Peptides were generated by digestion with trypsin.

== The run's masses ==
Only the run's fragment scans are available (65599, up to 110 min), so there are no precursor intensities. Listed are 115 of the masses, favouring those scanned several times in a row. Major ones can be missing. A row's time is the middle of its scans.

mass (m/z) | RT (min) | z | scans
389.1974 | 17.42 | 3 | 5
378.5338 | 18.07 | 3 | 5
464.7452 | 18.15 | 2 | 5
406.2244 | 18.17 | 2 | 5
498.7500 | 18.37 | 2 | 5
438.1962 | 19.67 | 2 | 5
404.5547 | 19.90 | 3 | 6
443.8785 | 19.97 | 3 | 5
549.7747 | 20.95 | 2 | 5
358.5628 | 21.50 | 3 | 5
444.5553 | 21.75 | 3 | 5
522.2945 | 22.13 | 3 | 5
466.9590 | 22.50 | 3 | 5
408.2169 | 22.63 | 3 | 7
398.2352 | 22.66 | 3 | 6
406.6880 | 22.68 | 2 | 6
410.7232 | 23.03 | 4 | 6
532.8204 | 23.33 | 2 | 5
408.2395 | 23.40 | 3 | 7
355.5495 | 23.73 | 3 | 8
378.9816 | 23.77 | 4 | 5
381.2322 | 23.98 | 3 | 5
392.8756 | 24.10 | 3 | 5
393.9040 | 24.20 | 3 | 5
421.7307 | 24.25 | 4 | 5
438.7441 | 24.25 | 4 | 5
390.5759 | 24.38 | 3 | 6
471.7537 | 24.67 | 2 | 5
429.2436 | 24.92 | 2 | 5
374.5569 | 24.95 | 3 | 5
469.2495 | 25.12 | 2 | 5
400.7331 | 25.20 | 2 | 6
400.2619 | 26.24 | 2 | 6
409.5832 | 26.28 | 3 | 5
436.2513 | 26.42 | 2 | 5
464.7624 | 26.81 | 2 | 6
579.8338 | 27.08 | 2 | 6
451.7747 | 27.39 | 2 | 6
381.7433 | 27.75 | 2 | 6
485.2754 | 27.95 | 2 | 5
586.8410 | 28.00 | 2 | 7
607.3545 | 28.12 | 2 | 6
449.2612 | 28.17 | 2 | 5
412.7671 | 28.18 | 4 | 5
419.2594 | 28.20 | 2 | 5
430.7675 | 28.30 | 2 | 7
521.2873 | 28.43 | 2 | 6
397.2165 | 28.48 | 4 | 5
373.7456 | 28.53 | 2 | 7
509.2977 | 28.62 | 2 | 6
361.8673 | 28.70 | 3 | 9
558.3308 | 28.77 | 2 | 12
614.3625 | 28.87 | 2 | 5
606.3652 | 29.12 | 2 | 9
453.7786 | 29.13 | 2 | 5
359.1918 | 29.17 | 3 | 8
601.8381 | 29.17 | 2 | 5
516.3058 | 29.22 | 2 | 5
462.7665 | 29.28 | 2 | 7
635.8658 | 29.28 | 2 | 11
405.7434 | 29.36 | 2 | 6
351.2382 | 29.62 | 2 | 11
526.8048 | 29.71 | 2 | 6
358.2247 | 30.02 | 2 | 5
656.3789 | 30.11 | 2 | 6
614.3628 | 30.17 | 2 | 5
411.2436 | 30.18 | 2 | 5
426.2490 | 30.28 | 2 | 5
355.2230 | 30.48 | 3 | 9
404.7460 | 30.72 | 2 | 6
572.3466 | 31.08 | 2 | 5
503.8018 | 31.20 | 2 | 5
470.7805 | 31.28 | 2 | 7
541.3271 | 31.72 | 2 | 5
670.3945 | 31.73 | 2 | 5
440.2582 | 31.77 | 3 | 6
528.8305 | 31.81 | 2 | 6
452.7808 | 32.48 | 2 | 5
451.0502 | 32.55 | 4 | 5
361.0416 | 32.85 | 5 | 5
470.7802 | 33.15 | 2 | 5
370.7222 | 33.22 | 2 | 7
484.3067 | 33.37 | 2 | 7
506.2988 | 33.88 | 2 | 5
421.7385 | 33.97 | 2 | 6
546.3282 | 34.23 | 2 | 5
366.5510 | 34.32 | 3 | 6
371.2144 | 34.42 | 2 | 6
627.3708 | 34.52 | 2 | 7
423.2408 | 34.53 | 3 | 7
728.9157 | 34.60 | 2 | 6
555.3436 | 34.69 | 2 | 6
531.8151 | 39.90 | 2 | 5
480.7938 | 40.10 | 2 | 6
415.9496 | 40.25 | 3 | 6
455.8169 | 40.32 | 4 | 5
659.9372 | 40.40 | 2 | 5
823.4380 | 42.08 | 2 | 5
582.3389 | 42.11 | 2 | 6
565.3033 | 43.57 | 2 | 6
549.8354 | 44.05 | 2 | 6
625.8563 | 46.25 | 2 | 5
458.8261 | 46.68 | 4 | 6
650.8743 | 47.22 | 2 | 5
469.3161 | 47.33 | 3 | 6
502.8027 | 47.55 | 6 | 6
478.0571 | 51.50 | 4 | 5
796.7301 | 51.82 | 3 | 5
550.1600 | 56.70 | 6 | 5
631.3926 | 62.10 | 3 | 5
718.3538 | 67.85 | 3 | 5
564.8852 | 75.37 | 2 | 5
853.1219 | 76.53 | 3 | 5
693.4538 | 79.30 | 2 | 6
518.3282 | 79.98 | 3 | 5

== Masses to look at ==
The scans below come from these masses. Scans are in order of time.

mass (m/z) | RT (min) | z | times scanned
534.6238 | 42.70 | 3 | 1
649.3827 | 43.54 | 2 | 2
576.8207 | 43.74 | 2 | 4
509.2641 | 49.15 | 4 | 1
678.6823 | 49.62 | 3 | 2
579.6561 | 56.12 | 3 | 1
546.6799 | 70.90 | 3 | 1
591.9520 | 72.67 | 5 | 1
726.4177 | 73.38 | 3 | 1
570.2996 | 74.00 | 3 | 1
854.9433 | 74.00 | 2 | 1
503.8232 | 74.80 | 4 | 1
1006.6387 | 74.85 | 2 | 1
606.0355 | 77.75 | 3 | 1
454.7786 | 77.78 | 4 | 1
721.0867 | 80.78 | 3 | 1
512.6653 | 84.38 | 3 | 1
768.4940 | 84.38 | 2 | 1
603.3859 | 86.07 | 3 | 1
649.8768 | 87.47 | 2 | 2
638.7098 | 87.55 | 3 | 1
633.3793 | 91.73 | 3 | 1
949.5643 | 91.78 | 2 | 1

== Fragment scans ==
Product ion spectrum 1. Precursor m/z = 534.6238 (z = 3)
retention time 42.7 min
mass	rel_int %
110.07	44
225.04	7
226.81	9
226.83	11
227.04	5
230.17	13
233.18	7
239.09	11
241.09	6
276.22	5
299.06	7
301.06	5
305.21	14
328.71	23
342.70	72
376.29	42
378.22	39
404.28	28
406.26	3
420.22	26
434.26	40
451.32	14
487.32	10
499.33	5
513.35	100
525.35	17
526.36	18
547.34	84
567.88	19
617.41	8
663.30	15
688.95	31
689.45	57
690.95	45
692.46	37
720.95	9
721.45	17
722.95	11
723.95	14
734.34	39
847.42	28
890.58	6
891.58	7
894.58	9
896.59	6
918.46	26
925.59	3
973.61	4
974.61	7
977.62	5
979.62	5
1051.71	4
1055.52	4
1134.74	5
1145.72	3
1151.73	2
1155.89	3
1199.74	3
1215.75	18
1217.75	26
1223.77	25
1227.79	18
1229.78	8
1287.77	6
Peak assignments: 110.07 = Imm-H, 305.21 = whole tag, 342.70 = b3 2+, 378.22 = b4 2+, 406.26 = a1, 420.22 = y4, 434.26 = b1, 547.34 = b2, 663.30 = y6, 734.34 = y7, 847.42 = y8, 918.46 = y9, 1055.52 = y10
Leading candidate: [TMTpro]-EIHALAQDSTGR (prob. 99%)

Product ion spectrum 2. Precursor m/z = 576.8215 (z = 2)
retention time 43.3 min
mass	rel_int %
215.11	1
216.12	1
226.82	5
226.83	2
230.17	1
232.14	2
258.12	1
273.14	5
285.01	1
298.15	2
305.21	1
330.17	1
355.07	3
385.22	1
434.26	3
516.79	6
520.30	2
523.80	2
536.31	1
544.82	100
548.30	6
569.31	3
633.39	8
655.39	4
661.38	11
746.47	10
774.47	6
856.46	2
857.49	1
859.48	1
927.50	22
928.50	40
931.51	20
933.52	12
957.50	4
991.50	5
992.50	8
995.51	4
Peak assignments: 215.11 = y2-NH3, 232.14 = y2, 305.21 = whole tag, 434.26 = b1, 520.30 = a2, 544.82 = p-CH4SO 2+, 548.30 = b2, 633.39 = a3, 655.39 = y6-CH4SO, 661.38 = b3, 746.47 = a4, 774.47 = b4
Leading candidate: [TMTpro]-ENIIM[Oxidation]GR (prob. 90%)

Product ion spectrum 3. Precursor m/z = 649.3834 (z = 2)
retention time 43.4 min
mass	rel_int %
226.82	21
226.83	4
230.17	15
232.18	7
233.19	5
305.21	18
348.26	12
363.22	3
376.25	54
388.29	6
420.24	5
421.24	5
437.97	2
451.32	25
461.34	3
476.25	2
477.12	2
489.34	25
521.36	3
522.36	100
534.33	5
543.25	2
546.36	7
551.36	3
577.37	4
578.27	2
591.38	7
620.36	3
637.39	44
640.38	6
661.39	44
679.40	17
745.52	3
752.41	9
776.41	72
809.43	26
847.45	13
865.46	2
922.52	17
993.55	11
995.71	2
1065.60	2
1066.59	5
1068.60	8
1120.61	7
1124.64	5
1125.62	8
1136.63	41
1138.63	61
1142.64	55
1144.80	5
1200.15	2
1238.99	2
Peak assignments: 305.21 = whole tag, 348.26 = a1, 376.25 = b1, 451.32 = y1, 461.34 = a2, 489.34 = b2, 522.36 = y2, 546.36 = b3, 620.36 = y3-NH3, 637.39 = y3, 640.38 = p-H2O 2+, 661.39 = b4, 752.41 = y4, 776.41 = b5, 809.43 = y5, 847.45 = b6, 922.52 = y6
Leading candidate: [TMTpro]-AIGDN[Deamidated]AK[TMTpro] (prob. 99%)

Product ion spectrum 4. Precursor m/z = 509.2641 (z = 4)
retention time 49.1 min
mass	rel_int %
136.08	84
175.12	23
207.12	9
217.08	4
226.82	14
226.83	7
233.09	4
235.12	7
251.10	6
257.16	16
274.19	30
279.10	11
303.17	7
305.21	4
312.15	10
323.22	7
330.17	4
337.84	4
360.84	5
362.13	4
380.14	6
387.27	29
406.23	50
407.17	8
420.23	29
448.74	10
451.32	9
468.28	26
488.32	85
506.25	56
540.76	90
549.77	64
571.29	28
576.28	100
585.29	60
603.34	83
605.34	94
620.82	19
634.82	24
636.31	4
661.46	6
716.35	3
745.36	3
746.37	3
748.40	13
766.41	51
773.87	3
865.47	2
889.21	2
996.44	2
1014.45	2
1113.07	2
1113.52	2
Peak assignments: 136.08 = Imm-Y, 175.12 = y1, 207.12 = HP-CO internal, 217.08 = DT internal, 235.12 = HP internal, 251.10 = YD-CO internal, 257.16 = y2-NH3, 274.19 = y2, 279.10 = YD internal, 303.17 = b2 2+, 305.21 = whole tag, 312.15 = DTI-H2O internal, 330.17 = DTI internal, 337.84 = b6 3+, 362.13 = YDT-H2O internal, 380.14 = YDT internal, 387.27 = y3, 407.17 = PHGD internal, 420.23 = b4 2+, 448.74 = b5 2+, 468.28 = b1, 488.32 = y4, 506.25 = b6 2+, 540.76 = b7-H2O 2+, 549.77 = b7 2+, 576.28 = b8-H2O 2+, 585.29 = b8 2+, 603.34 = y5, 605.34 = b2, 634.82 = b9 2+, 716.35 = b10 2+, 748.40 = y6-H2O, 766.41 = y6, 773.87 = b11 2+, 865.47 = y7
Leading candidate: [TMTpro]-YHPHGDSAVYDTIVR (prob. 99%)

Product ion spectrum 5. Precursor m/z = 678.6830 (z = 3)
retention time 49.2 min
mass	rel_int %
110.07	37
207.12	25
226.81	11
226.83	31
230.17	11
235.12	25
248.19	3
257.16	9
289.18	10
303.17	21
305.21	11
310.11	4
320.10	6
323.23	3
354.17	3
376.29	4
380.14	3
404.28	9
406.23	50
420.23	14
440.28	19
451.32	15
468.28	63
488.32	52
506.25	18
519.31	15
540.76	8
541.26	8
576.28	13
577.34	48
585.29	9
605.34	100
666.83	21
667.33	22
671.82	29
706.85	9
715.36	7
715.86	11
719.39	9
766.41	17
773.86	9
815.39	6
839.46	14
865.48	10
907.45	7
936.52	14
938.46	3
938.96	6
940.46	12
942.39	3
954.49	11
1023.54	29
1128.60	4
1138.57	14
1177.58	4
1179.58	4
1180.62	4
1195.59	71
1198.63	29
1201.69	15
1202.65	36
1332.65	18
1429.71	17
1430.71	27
Same neutral mass as scan 4, in a different charge state and at about the same time. Shared peaks include scan 4's b2 2+, b4 2+, b6 2+, b8 2+, b11 2+, y4, y6 and y7.
Peak assignments: 110.07 = Imm-H, 207.12 = HP-CO internal, 235.12 = HP internal, 257.16 = y2-NH3, 303.17 = b2 2+, 305.21 = whole tag, 310.11 = HGD internal, 380.14 = YDT internal, 420.23 = b4 2+, 440.28 = a1, 468.28 = b1, 488.32 = y4, 506.25 = b6 2+, 540.76 = b7-H2O 2+, 541.26 = b7-H2O 2+ isotope, 576.28 = b8-H2O 2+, 577.34 = a2, 585.29 = b8 2+, 605.34 = b2, 666.83 = y12 2+, 667.33 = y12 2+ isotope, 715.36 = y13 2+, 715.86 = y13 2+ isotope, 766.41 = y6, 773.86 = b11 2+, 815.39 = b12-H2O 2+, 865.48 = y7, 936.52 = y8, 1023.54 = y9, 1138.57 = y10, 1177.58 = y11-H2O, 1195.59 = y11, 1332.65 = y12, 1429.71 = y13, 1430.71 = y13 isotope
Leading candidate: [TMTpro]-YHPHGDSAVYDTIVR (prob. 99%)
Likely co-fragmented peptide: [TMTpro]-VDAEGMK[TMTpro] (2+), giving 451.32 = y1, 519.31 = b2, 719.39 = b4, 839.46 = y5, 907.45 = b6, 954.49 = y6

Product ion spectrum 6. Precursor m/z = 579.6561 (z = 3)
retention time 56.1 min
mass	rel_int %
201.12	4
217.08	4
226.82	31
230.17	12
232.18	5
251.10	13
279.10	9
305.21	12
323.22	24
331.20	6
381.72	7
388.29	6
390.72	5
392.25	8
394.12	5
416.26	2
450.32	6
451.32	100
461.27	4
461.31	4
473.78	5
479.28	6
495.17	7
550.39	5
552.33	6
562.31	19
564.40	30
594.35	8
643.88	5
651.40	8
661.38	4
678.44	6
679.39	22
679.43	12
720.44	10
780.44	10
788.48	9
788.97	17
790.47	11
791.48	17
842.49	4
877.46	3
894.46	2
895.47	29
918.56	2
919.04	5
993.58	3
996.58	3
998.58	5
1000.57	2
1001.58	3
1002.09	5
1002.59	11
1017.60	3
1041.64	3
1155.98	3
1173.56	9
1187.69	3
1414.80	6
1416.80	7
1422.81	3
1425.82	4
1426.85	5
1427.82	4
Peak assignments: 201.12 = TV internal, 217.08 = TD internal, 251.10 = DY-CO internal, 279.10 = DY internal, 305.21 = whole tag, 392.25 = b1, 394.12 = DYD internal, 451.32 = y1, 461.27 = b2-H2O, 479.28 = b2, 495.17 = TDYD internal, 552.33 = a3, 562.31 = b3-H2O, 564.40 = y2, 651.40 = a4, 661.38 = b4-H2O, 679.39 = b4, 679.43 = y3, 780.44 = b5, 842.49 = y4, 877.46 = b6-H2O, 895.47 = b6, 1173.56 = b8
Leading candidate: [TMTpro]-SSTVTDYDIK[TMTpro] (prob. 99%)

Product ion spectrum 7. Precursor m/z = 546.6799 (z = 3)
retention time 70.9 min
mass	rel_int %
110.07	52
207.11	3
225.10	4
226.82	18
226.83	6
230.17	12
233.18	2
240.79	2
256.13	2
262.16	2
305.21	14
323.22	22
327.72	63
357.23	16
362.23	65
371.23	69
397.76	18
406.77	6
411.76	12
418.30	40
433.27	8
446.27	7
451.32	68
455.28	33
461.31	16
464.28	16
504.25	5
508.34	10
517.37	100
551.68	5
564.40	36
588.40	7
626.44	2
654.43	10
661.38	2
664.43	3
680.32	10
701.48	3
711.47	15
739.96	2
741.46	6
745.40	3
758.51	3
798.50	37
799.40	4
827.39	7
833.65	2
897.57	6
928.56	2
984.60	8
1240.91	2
Peak assignments: 110.07 = Imm-H, 225.10 = HS internal, 305.21 = whole tag, 327.72 = b3 2+, 362.23 = b4-H2O 2+, 371.23 = b4 2+, 411.76 = b5-H2O 2+, 418.30 = b1, 451.32 = y1, 455.28 = b6-H2O 2+, 464.28 = b6 2+, 517.37 = b2, 564.40 = y2, 654.43 = b3, 711.47 = y3, 741.46 = b4, 798.50 = y4, 897.57 = y5, 984.60 = y6
Leading candidate: [TMTpro]-LVHSVSFLK[TMTpro] (prob. 99%)

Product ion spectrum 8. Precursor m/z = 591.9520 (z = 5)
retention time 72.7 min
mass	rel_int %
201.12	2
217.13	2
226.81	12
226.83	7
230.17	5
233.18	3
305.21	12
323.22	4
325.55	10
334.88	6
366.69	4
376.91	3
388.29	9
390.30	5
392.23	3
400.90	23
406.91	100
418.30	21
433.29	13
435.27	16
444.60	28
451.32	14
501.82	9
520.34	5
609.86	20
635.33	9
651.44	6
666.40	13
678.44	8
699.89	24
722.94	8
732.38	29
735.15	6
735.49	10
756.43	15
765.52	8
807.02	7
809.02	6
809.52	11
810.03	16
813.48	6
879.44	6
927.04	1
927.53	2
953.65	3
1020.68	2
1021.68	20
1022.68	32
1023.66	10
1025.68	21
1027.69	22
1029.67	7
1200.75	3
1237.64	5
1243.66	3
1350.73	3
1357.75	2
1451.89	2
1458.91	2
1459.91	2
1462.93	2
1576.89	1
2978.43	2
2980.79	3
Peak assignments: 201.12 = IS internal, 305.21 = whole tag, 334.88 = b4 3+, 366.69 = y7 2+, 406.91 = b6 3+, 433.29 = b3 2+, 444.60 = b7 3+, 501.82 = b4 2+, 520.34 = SK[TMTpro] internal, 609.86 = b6 2+, 635.33 = y6, 666.40 = b7 2+, 699.89 = y10 2+, 722.94 = b8 2+, 732.38 = y7, 756.43 = y11 2+, 879.44 = y8, 927.04 = y14 2+
Leading candidate: [TMTpro]-AK[TMTpro]GHTDLLISK[TMTpro]FPFAANGR (prob. 98%)

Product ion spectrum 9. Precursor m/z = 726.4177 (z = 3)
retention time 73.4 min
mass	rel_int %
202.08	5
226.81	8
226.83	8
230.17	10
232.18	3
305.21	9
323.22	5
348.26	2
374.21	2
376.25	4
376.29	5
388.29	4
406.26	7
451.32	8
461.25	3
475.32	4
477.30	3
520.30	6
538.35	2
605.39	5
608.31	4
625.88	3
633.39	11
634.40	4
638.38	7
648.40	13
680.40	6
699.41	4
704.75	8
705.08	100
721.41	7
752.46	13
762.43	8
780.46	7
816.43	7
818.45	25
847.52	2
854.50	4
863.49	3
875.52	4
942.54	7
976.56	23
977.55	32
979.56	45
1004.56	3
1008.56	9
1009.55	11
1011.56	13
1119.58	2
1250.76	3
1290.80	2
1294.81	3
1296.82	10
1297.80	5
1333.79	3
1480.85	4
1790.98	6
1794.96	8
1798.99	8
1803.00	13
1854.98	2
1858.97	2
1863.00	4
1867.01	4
Peak assignments: 305.21 = whole tag, 374.21 = y3, 406.26 = b1, 461.25 = y4, 520.30 = b2, 605.39 = a3, 608.31 = y5, 625.88 = y8 2+, 633.39 = b3, 680.40 = b6 2+, 699.41 = y9 2+, 705.08 = p-CH4SO 3+, 721.41 = y6, 752.46 = a4, 780.46 = b4, 818.45 = y7, 863.49 = b5-CH4SO, 1250.76 = y8, 1333.79 = y9-CH4SO, 1480.85 = y10-CH4SO
Leading candidate: [TMTpro]-TNLFM[Oxidation]K[TMTpro]PIFSQAR (prob. 99%)

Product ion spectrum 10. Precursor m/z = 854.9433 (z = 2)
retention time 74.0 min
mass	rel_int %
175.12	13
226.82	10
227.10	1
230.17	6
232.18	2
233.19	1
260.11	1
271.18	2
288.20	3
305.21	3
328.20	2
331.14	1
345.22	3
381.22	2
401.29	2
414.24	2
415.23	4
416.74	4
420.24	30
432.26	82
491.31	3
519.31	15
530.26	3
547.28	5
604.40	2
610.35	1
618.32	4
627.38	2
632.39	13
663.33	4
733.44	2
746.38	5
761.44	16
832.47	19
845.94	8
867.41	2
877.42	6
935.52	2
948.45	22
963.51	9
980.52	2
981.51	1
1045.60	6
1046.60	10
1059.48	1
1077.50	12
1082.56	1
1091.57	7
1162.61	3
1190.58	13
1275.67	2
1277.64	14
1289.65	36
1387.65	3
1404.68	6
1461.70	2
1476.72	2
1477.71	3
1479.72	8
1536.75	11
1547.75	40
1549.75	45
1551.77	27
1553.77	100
Peak assignments: 175.12 = y1, 260.11 = MQ internal, 271.18 = y2-NH3, 288.20 = y2, 305.21 = whole tag, 328.20 = y3-NH3, 331.14 = AMQ internal, 345.22 = y3, 414.24 = y4-H2O, 415.23 = y4-NH3, 420.24 = b1, 432.26 = y4, 491.31 = a2, 519.31 = b2, 530.26 = y5-NH3, 547.28 = y5, 604.40 = a3, 618.32 = y6, 632.39 = b3, 733.44 = a4, 746.38 = y7, 761.44 = b4, 832.47 = b5, 845.94 = p-H2O 2+, 877.42 = y8, 935.52 = a6, 948.45 = y9, 963.51 = b6, 1059.48 = y10-H2O, 1077.50 = y10, 1091.57 = b7, 1162.61 = b8, 1190.58 = y11, 1277.64 = b9, 1289.65 = y12
Leading candidate: [TMTpro]-DVLEAMQADSGIR (prob. 99%)

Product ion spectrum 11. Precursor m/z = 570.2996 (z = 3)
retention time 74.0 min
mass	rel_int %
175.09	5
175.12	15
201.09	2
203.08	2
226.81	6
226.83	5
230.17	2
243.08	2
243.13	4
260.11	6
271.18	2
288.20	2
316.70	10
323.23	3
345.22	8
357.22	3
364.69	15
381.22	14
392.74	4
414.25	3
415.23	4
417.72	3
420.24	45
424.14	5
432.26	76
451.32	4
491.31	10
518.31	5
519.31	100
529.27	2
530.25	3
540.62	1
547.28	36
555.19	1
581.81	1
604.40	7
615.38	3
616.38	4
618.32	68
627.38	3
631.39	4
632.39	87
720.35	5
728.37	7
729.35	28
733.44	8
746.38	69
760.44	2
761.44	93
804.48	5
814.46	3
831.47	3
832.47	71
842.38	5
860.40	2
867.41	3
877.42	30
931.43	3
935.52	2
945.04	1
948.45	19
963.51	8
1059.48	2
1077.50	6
Same neutral mass as scan 10, in a different charge state and at about the same time. Shared peaks include that scan's y3, y4, y5, y6, y7, y8, y9 and y10.
Peak assignments: 175.09 = AM-CO internal, 175.12 = y1, 201.09 = EA internal, 203.08 = AM internal, 243.13 = LE internal, 260.11 = MQ internal, 271.18 = y2-NH3, 288.20 = y2, 345.22 = y3, 364.69 = y7-H2O 2+, 414.25 = y4-H2O, 415.23 = y4-NH3, 420.24 = b1, 432.26 = y4, 491.31 = a2, 519.31 = b2, 529.27 = y5-H2O, 530.25 = y5-NH3, 547.28 = y5, 604.40 = a3, 618.32 = y6, 632.39 = b3, 728.37 = y7-H2O, 729.35 = y7-NH3, 733.44 = a4, 746.38 = y7, 761.44 = b4, 804.48 = a5, 814.46 = b5-H2O, 832.47 = b5, 860.40 = y8-NH3, 877.42 = y8, 931.43 = y9-NH3, 935.52 = a6, 948.45 = y9, 963.51 = b6, 1059.48 = y10-H2O, 1077.50 = y10
Leading candidate: [TMTpro]-DVLEAMQADSGIR (prob. 99%)

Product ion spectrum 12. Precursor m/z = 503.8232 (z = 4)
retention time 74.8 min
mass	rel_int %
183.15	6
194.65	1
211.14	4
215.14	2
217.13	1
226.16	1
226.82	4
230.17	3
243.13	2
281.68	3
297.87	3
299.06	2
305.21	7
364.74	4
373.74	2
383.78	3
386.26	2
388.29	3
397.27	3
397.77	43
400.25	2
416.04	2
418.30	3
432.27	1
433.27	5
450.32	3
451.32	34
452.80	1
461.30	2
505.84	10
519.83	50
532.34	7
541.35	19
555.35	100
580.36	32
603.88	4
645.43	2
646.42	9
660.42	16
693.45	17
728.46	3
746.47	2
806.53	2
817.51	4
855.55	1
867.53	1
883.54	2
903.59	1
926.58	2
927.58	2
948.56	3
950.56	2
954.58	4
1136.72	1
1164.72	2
Peak assignments: 183.15 = PL-CO internal, 211.14 = PL internal, 215.14 = LE-CO internal, 226.16 = y1 2+, 243.13 = LE internal, 281.68 = y2-H2O 2+, 305.21 = whole tag, 397.77 = b2 2+, 451.32 = y1, 519.83 = b4 2+, 555.35 = b5 2+, 580.36 = y2, 603.88 = b6 2+, 660.42 = b7 2+, 693.45 = y3, 806.53 = y4, 817.51 = y9-NH3 2+, 903.59 = y5
Leading candidate: [TMTpro]-GK[TMTpro]PFAPLLEK[TMTpro] (prob. 99%)
Likely co-fragmented peptide: [TMTpro]-QVLTAMIK[TMTpro] (3+), giving 532.34 = b2, 645.43 = b3, 746.47 = b4, 867.53 = y5, 948.56 = b6

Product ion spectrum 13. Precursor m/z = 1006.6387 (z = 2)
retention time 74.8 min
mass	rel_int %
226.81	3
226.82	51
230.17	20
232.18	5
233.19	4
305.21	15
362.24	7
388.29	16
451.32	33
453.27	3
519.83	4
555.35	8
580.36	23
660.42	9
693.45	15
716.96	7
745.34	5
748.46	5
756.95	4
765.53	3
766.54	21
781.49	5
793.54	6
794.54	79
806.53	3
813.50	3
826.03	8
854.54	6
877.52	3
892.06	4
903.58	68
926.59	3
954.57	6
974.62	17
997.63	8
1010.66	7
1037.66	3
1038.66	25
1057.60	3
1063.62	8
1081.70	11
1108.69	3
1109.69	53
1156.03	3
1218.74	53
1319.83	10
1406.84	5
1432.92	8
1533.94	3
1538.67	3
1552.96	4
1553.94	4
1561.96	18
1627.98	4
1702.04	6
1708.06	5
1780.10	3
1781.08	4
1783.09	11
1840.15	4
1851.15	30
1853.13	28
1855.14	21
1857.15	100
The same neutral mass as scan 12, in a different charge state and at about the same time. Recurring here: scan 12's b5 2+, b7 2+, y1, y2, y3, y4 and y5.
Peak assignments: 305.21 = whole tag, 362.24 = b1, 451.32 = y1, 453.27 = PLLE internal, 555.35 = b5 2+, 580.36 = y2, 660.42 = b7 2+, 693.45 = y3, 716.96 = b8 2+, 748.46 = K[TMTpro]PFA internal, 766.54 = a2, 781.49 = b9 2+, 794.54 = b2, 806.53 = y4, 826.03 = y9 2+, 903.58 = y5, 974.62 = y6, 997.63 = p-H2O 2+, 1010.66 = a4, 1038.66 = b4, 1081.70 = a5, 1109.69 = b5, 1218.74 = y8, 1319.83 = b7, 1432.92 = b8, 1561.96 = b9
Leading candidate: [TMTpro]-GK[TMTpro]PFAPLLEK[TMTpro] (prob. 99%)

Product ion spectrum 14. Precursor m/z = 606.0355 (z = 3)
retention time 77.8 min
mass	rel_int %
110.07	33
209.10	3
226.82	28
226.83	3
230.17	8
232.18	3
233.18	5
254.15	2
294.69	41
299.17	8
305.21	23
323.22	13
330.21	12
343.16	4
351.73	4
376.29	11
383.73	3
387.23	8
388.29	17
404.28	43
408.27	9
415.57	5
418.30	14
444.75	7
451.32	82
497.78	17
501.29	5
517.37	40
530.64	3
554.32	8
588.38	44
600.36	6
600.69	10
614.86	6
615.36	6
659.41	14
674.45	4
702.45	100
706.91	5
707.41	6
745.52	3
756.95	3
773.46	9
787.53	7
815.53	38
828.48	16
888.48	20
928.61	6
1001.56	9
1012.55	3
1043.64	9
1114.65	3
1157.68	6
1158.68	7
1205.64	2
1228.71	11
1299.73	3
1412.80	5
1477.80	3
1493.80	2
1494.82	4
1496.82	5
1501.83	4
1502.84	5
Peak assignments: 110.07 = Imm-H, 209.10 = AH internal, 294.69 = y2 2+, 299.17 = IAN internal, 305.21 = whole tag, 330.21 = y3 2+, 343.16 = LDN internal, 376.29 = a1, 387.23 = y4 2+, 404.28 = b1, 444.75 = y5 2+, 451.32 = y1, 501.29 = y6 2+, 517.37 = b2, 588.38 = y2, 600.36 = p-NH3 3+, 600.69 = p-NH3 3+ isotope, 659.41 = y3, 674.45 = a4, 702.45 = b4, 706.91 = y10 2+, 707.41 = y10 2+ isotope, 773.46 = y4, 787.53 = a5, 815.53 = b5, 888.48 = y5, 928.61 = b6, 1001.56 = y6, 1043.64 = b7, 1114.65 = y7, 1157.68 = b8, 1158.68 = b8 isotope, 1228.71 = b9, 1299.73 = y9
Leading candidate: [TMTpro]-VIANLLDNAHK[TMTpro] (prob. 99%)

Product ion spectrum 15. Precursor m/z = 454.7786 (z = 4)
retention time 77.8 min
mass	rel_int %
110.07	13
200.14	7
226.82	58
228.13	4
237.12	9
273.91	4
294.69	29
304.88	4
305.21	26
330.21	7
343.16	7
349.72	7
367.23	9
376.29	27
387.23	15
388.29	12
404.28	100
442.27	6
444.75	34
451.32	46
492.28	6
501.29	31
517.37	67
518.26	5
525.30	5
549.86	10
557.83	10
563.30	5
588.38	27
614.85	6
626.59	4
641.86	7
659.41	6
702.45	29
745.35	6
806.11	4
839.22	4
Same neutral mass as scan 14, in a different charge state and at about the same time. The peaks in common include scan 14's b4, y1, y2 2+, y3, y3 2+, y4 2+, y5 2+ and y6 2+.
Peak assignments: 110.07 = Imm-H, 200.14 = NL-CO internal, 228.13 = NL internal, 294.69 = y2 2+, 305.21 = whole tag, 330.21 = y3 2+, 343.16 = LDN internal, 376.29 = a1, 387.23 = y4 2+, 404.28 = b1, 444.75 = y5 2+, 451.32 = y1, 492.28 = y6-H2O 2+, 501.29 = y6 2+, 517.37 = b2, 557.83 = y7 2+, 614.85 = y8 2+, 641.86 = y9-NH3 2+, 659.41 = y3, 702.45 = b4
Leading candidate: [TMTpro]-VIANLLDNAHK[TMTpro] (prob. 99%)

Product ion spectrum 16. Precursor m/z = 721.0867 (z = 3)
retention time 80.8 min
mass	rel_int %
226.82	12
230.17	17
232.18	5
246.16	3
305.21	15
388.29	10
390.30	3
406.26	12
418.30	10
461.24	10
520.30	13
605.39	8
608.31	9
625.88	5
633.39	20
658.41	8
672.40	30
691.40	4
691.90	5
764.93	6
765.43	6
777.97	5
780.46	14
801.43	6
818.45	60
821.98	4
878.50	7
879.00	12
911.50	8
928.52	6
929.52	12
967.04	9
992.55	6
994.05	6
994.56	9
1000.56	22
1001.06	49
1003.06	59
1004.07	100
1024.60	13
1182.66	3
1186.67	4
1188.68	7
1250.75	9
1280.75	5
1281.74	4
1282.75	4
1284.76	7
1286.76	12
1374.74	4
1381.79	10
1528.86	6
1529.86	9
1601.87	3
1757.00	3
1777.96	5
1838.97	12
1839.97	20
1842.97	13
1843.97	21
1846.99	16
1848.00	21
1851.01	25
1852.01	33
Against scan 9, the neutral mass is about 15.99 Da lighter. Shared peaks include scan 9's b2, b3, b4, y4, y5, y7, y8 and y8 2+. Shifted by that mass, divided by the ion's charge: scan 9's b6 2+ to 672.40, y9 2+ to 691.40.
Peak assignments: 246.16 = y2, 305.21 = whole tag, 406.26 = b1, 461.24 = y4, 520.30 = b2, 605.39 = a3, 608.31 = y5, 625.88 = y8 2+, 633.39 = b3, 672.40 = b6 2+, 691.40 = y9 2+, 691.90 = y9 2+ isotope, 764.93 = y10 2+, 765.43 = y10 2+ isotope, 780.46 = b4, 801.43 = y7-NH3, 818.45 = y7, 878.50 = y12 2+, 879.00 = y12 2+ isotope, 911.50 = b5, 1250.75 = y8, 1381.79 = y9, 1528.86 = y10, 1529.86 = y10 isotope
Leading candidate: [TMTpro]-TNLFMK[TMTpro]PIFSQAR (prob. 99%)

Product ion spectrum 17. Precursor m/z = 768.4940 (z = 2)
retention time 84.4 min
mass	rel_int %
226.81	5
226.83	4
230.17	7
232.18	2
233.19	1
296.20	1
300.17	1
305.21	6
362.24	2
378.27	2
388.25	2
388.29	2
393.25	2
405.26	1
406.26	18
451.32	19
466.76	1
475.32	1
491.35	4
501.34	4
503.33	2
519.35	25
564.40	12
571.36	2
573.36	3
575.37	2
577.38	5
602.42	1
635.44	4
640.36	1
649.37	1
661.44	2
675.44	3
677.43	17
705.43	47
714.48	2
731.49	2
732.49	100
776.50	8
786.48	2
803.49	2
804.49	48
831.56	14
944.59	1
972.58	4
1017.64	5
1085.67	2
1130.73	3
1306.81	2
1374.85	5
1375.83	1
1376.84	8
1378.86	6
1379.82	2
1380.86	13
Peak assignments: 300.17 = LW internal, 305.21 = whole tag, 378.27 = a1, 406.26 = b1, 451.32 = y1, 491.35 = a2, 501.34 = b2-H2O, 519.35 = b2, 564.40 = y2, 635.44 = y3, 677.43 = a3, 705.43 = b3, 714.48 = y4-H2O, 732.49 = y4, 776.50 = a4, 786.48 = b4-H2O, 804.49 = b4, 831.56 = y5, 944.59 = a6, 972.58 = b6, 1017.64 = y6, 1085.67 = b7, 1130.73 = y7
Leading candidate: [TMTpro]-TLWVPALK[TMTpro] (prob. 99%)

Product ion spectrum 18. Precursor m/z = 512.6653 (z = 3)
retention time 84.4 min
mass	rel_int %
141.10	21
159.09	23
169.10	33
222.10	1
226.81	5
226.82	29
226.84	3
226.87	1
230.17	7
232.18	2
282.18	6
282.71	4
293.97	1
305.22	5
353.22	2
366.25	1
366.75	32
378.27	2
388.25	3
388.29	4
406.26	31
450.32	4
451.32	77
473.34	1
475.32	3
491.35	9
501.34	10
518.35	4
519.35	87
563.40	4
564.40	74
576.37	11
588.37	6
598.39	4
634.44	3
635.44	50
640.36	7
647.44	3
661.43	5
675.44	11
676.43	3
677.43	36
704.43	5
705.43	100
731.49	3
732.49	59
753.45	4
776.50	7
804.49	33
The same neutral mass as scan 17, at another charge and at about the same time. The peaks in common include that scan's b1, b2, b3, b4, y1, y2, y3 and y4.
Peak assignments: 141.10 = PA-CO internal, 159.09 = Imm-W, 169.10 = PA internal, 282.18 = PAL internal, 282.71 = y2 2+, 305.22 = whole tag, 366.75 = y4 2+, 378.27 = a1, 406.26 = b1, 451.32 = y1, 491.35 = a2, 501.34 = b2-H2O, 519.35 = b2, 564.40 = y2, 635.44 = y3, 677.43 = a3, 705.43 = b3, 732.49 = y4, 776.50 = a4, 804.49 = b4
Leading candidate: [TMTpro]-TLWVPALK[TMTpro] (prob. 99%)

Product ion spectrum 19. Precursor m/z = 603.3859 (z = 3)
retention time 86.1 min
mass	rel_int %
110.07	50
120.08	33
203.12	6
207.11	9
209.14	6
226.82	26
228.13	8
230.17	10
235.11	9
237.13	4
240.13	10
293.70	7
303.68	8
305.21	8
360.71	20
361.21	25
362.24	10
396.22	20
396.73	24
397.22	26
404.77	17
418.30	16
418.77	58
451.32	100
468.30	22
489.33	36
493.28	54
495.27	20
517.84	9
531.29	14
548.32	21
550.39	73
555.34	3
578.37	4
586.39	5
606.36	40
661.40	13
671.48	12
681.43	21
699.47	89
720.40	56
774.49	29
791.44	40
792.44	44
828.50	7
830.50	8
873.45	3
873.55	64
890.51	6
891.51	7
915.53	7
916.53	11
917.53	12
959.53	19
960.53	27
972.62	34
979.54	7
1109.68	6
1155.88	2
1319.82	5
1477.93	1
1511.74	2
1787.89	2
Peak assignments: 110.07 = Imm-H, 305.21 = whole tag, 418.30 = b1, 418.77 = b5 2+, 468.30 = b6 2+, 489.33 = b2, 517.84 = b7 2+, 531.29 = y4-NH3, 548.32 = y4, 555.34 = y9 2+, 586.39 = b3, 661.40 = y5, 671.48 = a4, 699.47 = b4, 774.49 = y6, 873.55 = y7, 972.62 = y8, 1109.68 = y9, 1319.82 = y11
Leading candidate: [TMTpro]-LAPLHVVIIPIYR (prob. 50%) / [TMTpro]-IAPLHVVIIPIYR (prob. 50%)
Likely co-fragmented peptide: [TMTpro]-GMINAVSFMVK[TMTpro] (3+), giving 451.32 = y1, 493.28 = b2, 550.39 = y2, 606.36 = b3, 681.43 = y3, 720.40 = b4, 791.44 = b5, 828.50 = y4, 890.51 = b6, 915.53 = y5

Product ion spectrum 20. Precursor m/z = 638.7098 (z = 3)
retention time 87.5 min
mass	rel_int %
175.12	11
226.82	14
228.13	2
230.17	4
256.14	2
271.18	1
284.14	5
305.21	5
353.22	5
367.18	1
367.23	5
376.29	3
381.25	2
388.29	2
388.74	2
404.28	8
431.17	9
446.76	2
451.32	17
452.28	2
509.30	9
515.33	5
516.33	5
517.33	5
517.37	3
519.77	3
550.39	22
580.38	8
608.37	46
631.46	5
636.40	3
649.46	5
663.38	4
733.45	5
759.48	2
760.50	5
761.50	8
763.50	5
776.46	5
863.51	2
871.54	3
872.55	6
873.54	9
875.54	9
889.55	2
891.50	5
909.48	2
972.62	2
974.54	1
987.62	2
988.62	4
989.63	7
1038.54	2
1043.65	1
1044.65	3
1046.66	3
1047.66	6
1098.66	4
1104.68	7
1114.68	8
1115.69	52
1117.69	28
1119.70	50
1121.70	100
Peak assignments: 305.21 = whole tag, 431.17 = PWM[Oxidation] internal, 451.32 = y1, 452.28 = b1, 509.30 = b2, 550.39 = y2, 580.38 = a3, 608.37 = b3, 649.46 = y3, 763.50 = y4, 863.51 = a5, 891.50 = b5, 974.54 = b6-CH4SO, 1038.54 = b6
Leading candidate: [TMTpro]-FGVPWM[Oxidation]INVVK[TMTpro] (prob. 99%)

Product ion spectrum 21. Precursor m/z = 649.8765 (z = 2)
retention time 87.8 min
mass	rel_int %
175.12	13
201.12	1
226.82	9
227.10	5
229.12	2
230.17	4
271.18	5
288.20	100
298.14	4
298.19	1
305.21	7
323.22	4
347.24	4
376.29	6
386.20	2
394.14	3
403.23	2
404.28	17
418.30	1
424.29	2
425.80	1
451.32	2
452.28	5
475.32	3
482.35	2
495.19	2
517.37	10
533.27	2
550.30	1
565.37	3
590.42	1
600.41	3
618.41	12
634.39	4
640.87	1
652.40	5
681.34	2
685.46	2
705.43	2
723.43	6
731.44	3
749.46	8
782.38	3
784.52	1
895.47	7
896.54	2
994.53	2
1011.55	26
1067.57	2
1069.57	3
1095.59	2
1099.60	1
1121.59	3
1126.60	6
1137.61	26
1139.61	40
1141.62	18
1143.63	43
Peak assignments: 175.12 = y1, 201.12 = DL-CO internal, 229.12 = DL internal, 271.18 = y2-NH3, 288.20 = y2, 305.21 = whole tag, 376.29 = a1, 386.20 = y3-NH3, 394.14 = MFD internal, 403.23 = y3, 404.28 = b1, 495.19 = TMFD internal, 517.37 = b2, 533.27 = y4-NH3, 550.30 = y4, 590.42 = a3, 600.41 = b3-H2O, 618.41 = b3, 640.87 = p-H2O 2+, 681.34 = y5, 731.44 = b4-H2O, 749.46 = b4, 782.38 = y6, 895.47 = y7, 1011.55 = b6
Leading candidate: [TMTpro]-VLTMFDLR (prob. 50%) / [TMTpro]-VLTMFDIR (prob. 50%)

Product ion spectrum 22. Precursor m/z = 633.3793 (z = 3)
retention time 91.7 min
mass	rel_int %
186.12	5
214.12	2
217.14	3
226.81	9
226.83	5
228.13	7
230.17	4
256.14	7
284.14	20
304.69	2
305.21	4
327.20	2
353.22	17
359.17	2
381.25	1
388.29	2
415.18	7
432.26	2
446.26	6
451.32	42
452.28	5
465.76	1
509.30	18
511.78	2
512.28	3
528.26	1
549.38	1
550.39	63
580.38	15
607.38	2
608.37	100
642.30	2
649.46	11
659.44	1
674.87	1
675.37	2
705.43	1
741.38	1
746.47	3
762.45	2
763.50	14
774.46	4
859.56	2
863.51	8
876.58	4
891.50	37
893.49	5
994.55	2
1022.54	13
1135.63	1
Compared with scan 20, the neutral mass is about 15.99 Da lighter. The peaks in common include scan 20's b1, b2, b3, b5, y1, y2, y3 and y4. Shifted by that mass: that scan's b6 to 1022.54.
Peak assignments: 186.12 = NV-CO internal, 214.12 = NV internal, 228.13 = IN internal, 256.14 = PW-CO internal, 284.14 = PW internal, 305.21 = whole tag, 327.20 = INV internal, 359.17 = MIN internal, 415.18 = PWM internal, 451.32 = y1, 452.28 = b1, 509.30 = b2, 528.26 = PWMI internal, 550.39 = y2, 580.38 = a3, 608.37 = b3, 642.30 = PWMIN internal, 649.46 = y3, 705.43 = b4, 741.38 = PWMINV internal, 746.47 = y4-NH3, 763.50 = y4, 859.56 = y5-NH3, 863.51 = a5, 876.58 = y5, 891.50 = b5, 994.55 = a6, 1022.54 = b6, 1135.63 = b7
Leading candidate: [TMTpro]-FGVPWMINVVK[TMTpro] (prob. 99%)

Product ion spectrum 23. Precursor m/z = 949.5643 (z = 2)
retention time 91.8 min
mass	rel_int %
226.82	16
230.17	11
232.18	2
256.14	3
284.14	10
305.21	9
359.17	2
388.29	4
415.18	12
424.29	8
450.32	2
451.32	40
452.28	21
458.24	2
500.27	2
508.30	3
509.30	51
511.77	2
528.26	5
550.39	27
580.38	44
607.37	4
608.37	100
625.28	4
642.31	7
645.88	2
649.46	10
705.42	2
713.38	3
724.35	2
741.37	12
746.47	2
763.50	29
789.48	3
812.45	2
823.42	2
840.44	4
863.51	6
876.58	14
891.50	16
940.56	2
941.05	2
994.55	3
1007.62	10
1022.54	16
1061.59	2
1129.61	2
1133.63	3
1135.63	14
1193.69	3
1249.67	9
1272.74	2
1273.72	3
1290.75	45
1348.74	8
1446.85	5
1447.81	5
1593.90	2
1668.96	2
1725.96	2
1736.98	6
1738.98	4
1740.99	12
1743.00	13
The same neutral mass as scan 22, in a different charge state and at about the same time. Shared peaks include scan 22's b5, b6, b7, y1, y2, y3, y4 and y5.
Peak assignments: 256.14 = PW-CO internal, 284.14 = PW internal, 305.21 = whole tag, 359.17 = MIN internal, 415.18 = PWM internal, 424.29 = a1, 451.32 = y1, 452.28 = b1, 458.24 = MINV internal, 509.30 = b2, 528.26 = PWMI internal, 550.39 = y2, 580.38 = a3, 608.37 = b3, 642.31 = PWMIN internal, 645.88 = y8 2+, 649.46 = y3, 705.42 = b4, 741.37 = PWMINV internal, 746.47 = y4-NH3, 763.50 = y4, 863.51 = a5, 876.58 = y5, 891.50 = b5, 940.56 = p-H2O 2+, 941.05 = p-NH3 2+, 994.55 = a6, 1007.62 = y6, 1022.54 = b6, 1135.63 = b7, 1193.69 = y7, 1249.67 = b8, 1273.72 = y8-NH3, 1290.75 = y8, 1348.74 = b9, 1446.85 = y10, 1447.81 = b10
Leading candidate: [TMTpro]-FGVPWMINVVK[TMTpro] (prob. 99%)

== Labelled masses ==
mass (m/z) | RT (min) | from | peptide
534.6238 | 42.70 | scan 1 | [TMTpro]-EIHALAQDSTGR
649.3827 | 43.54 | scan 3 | [TMTpro]-AIGDN[Deamidated]AK[TMTpro]
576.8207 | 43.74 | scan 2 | [TMTpro]-ENIIM[Oxidation]GR
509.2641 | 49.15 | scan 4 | [TMTpro]-YHPHGDSAVYDTIVR
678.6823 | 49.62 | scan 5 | [TMTpro]-YHPHGDSAVYDTIVR
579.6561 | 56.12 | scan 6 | [TMTpro]-SSTVTDYDIK[TMTpro]
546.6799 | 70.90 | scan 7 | [TMTpro]-LVHSVSFLK[TMTpro]
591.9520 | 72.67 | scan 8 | [TMTpro]-AK[TMTpro]GHTDLLISK[TMTpro]FPFAANGR
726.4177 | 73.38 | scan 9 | [TMTpro]-TNLFM[Oxidation]K[TMTpro]PIFSQAR
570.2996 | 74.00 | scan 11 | [TMTpro]-DVLEAMQADSGIR
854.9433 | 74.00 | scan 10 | [TMTpro]-DVLEAMQADSGIR
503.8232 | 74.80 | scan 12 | [TMTpro]-GK[TMTpro]PFAPLLEK[TMTpro]
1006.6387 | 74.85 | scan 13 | [TMTpro]-GK[TMTpro]PFAPLLEK[TMTpro]
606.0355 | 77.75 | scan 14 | [TMTpro]-VIANLLDNAHK[TMTpro]
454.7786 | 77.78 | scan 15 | [TMTpro]-VIANLLDNAHK[TMTpro]
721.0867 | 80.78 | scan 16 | [TMTpro]-TNLFMK[TMTpro]PIFSQAR
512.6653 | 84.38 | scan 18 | [TMTpro]-TLWVPALK[TMTpro]
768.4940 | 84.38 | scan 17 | [TMTpro]-TLWVPALK[TMTpro]
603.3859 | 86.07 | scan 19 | [TMTpro]-LAPLHVVIIPIYR (I or L uncertain)
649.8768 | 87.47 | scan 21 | [TMTpro]-VLTMFDLR (I or L uncertain)
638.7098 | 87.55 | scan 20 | [TMTpro]-FGVPWM[Oxidation]INVVK[TMTpro]
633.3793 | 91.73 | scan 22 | [TMTpro]-FGVPWMINVVK[TMTpro]
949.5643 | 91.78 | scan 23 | [TMTpro]-FGVPWMINVVK[TMTpro]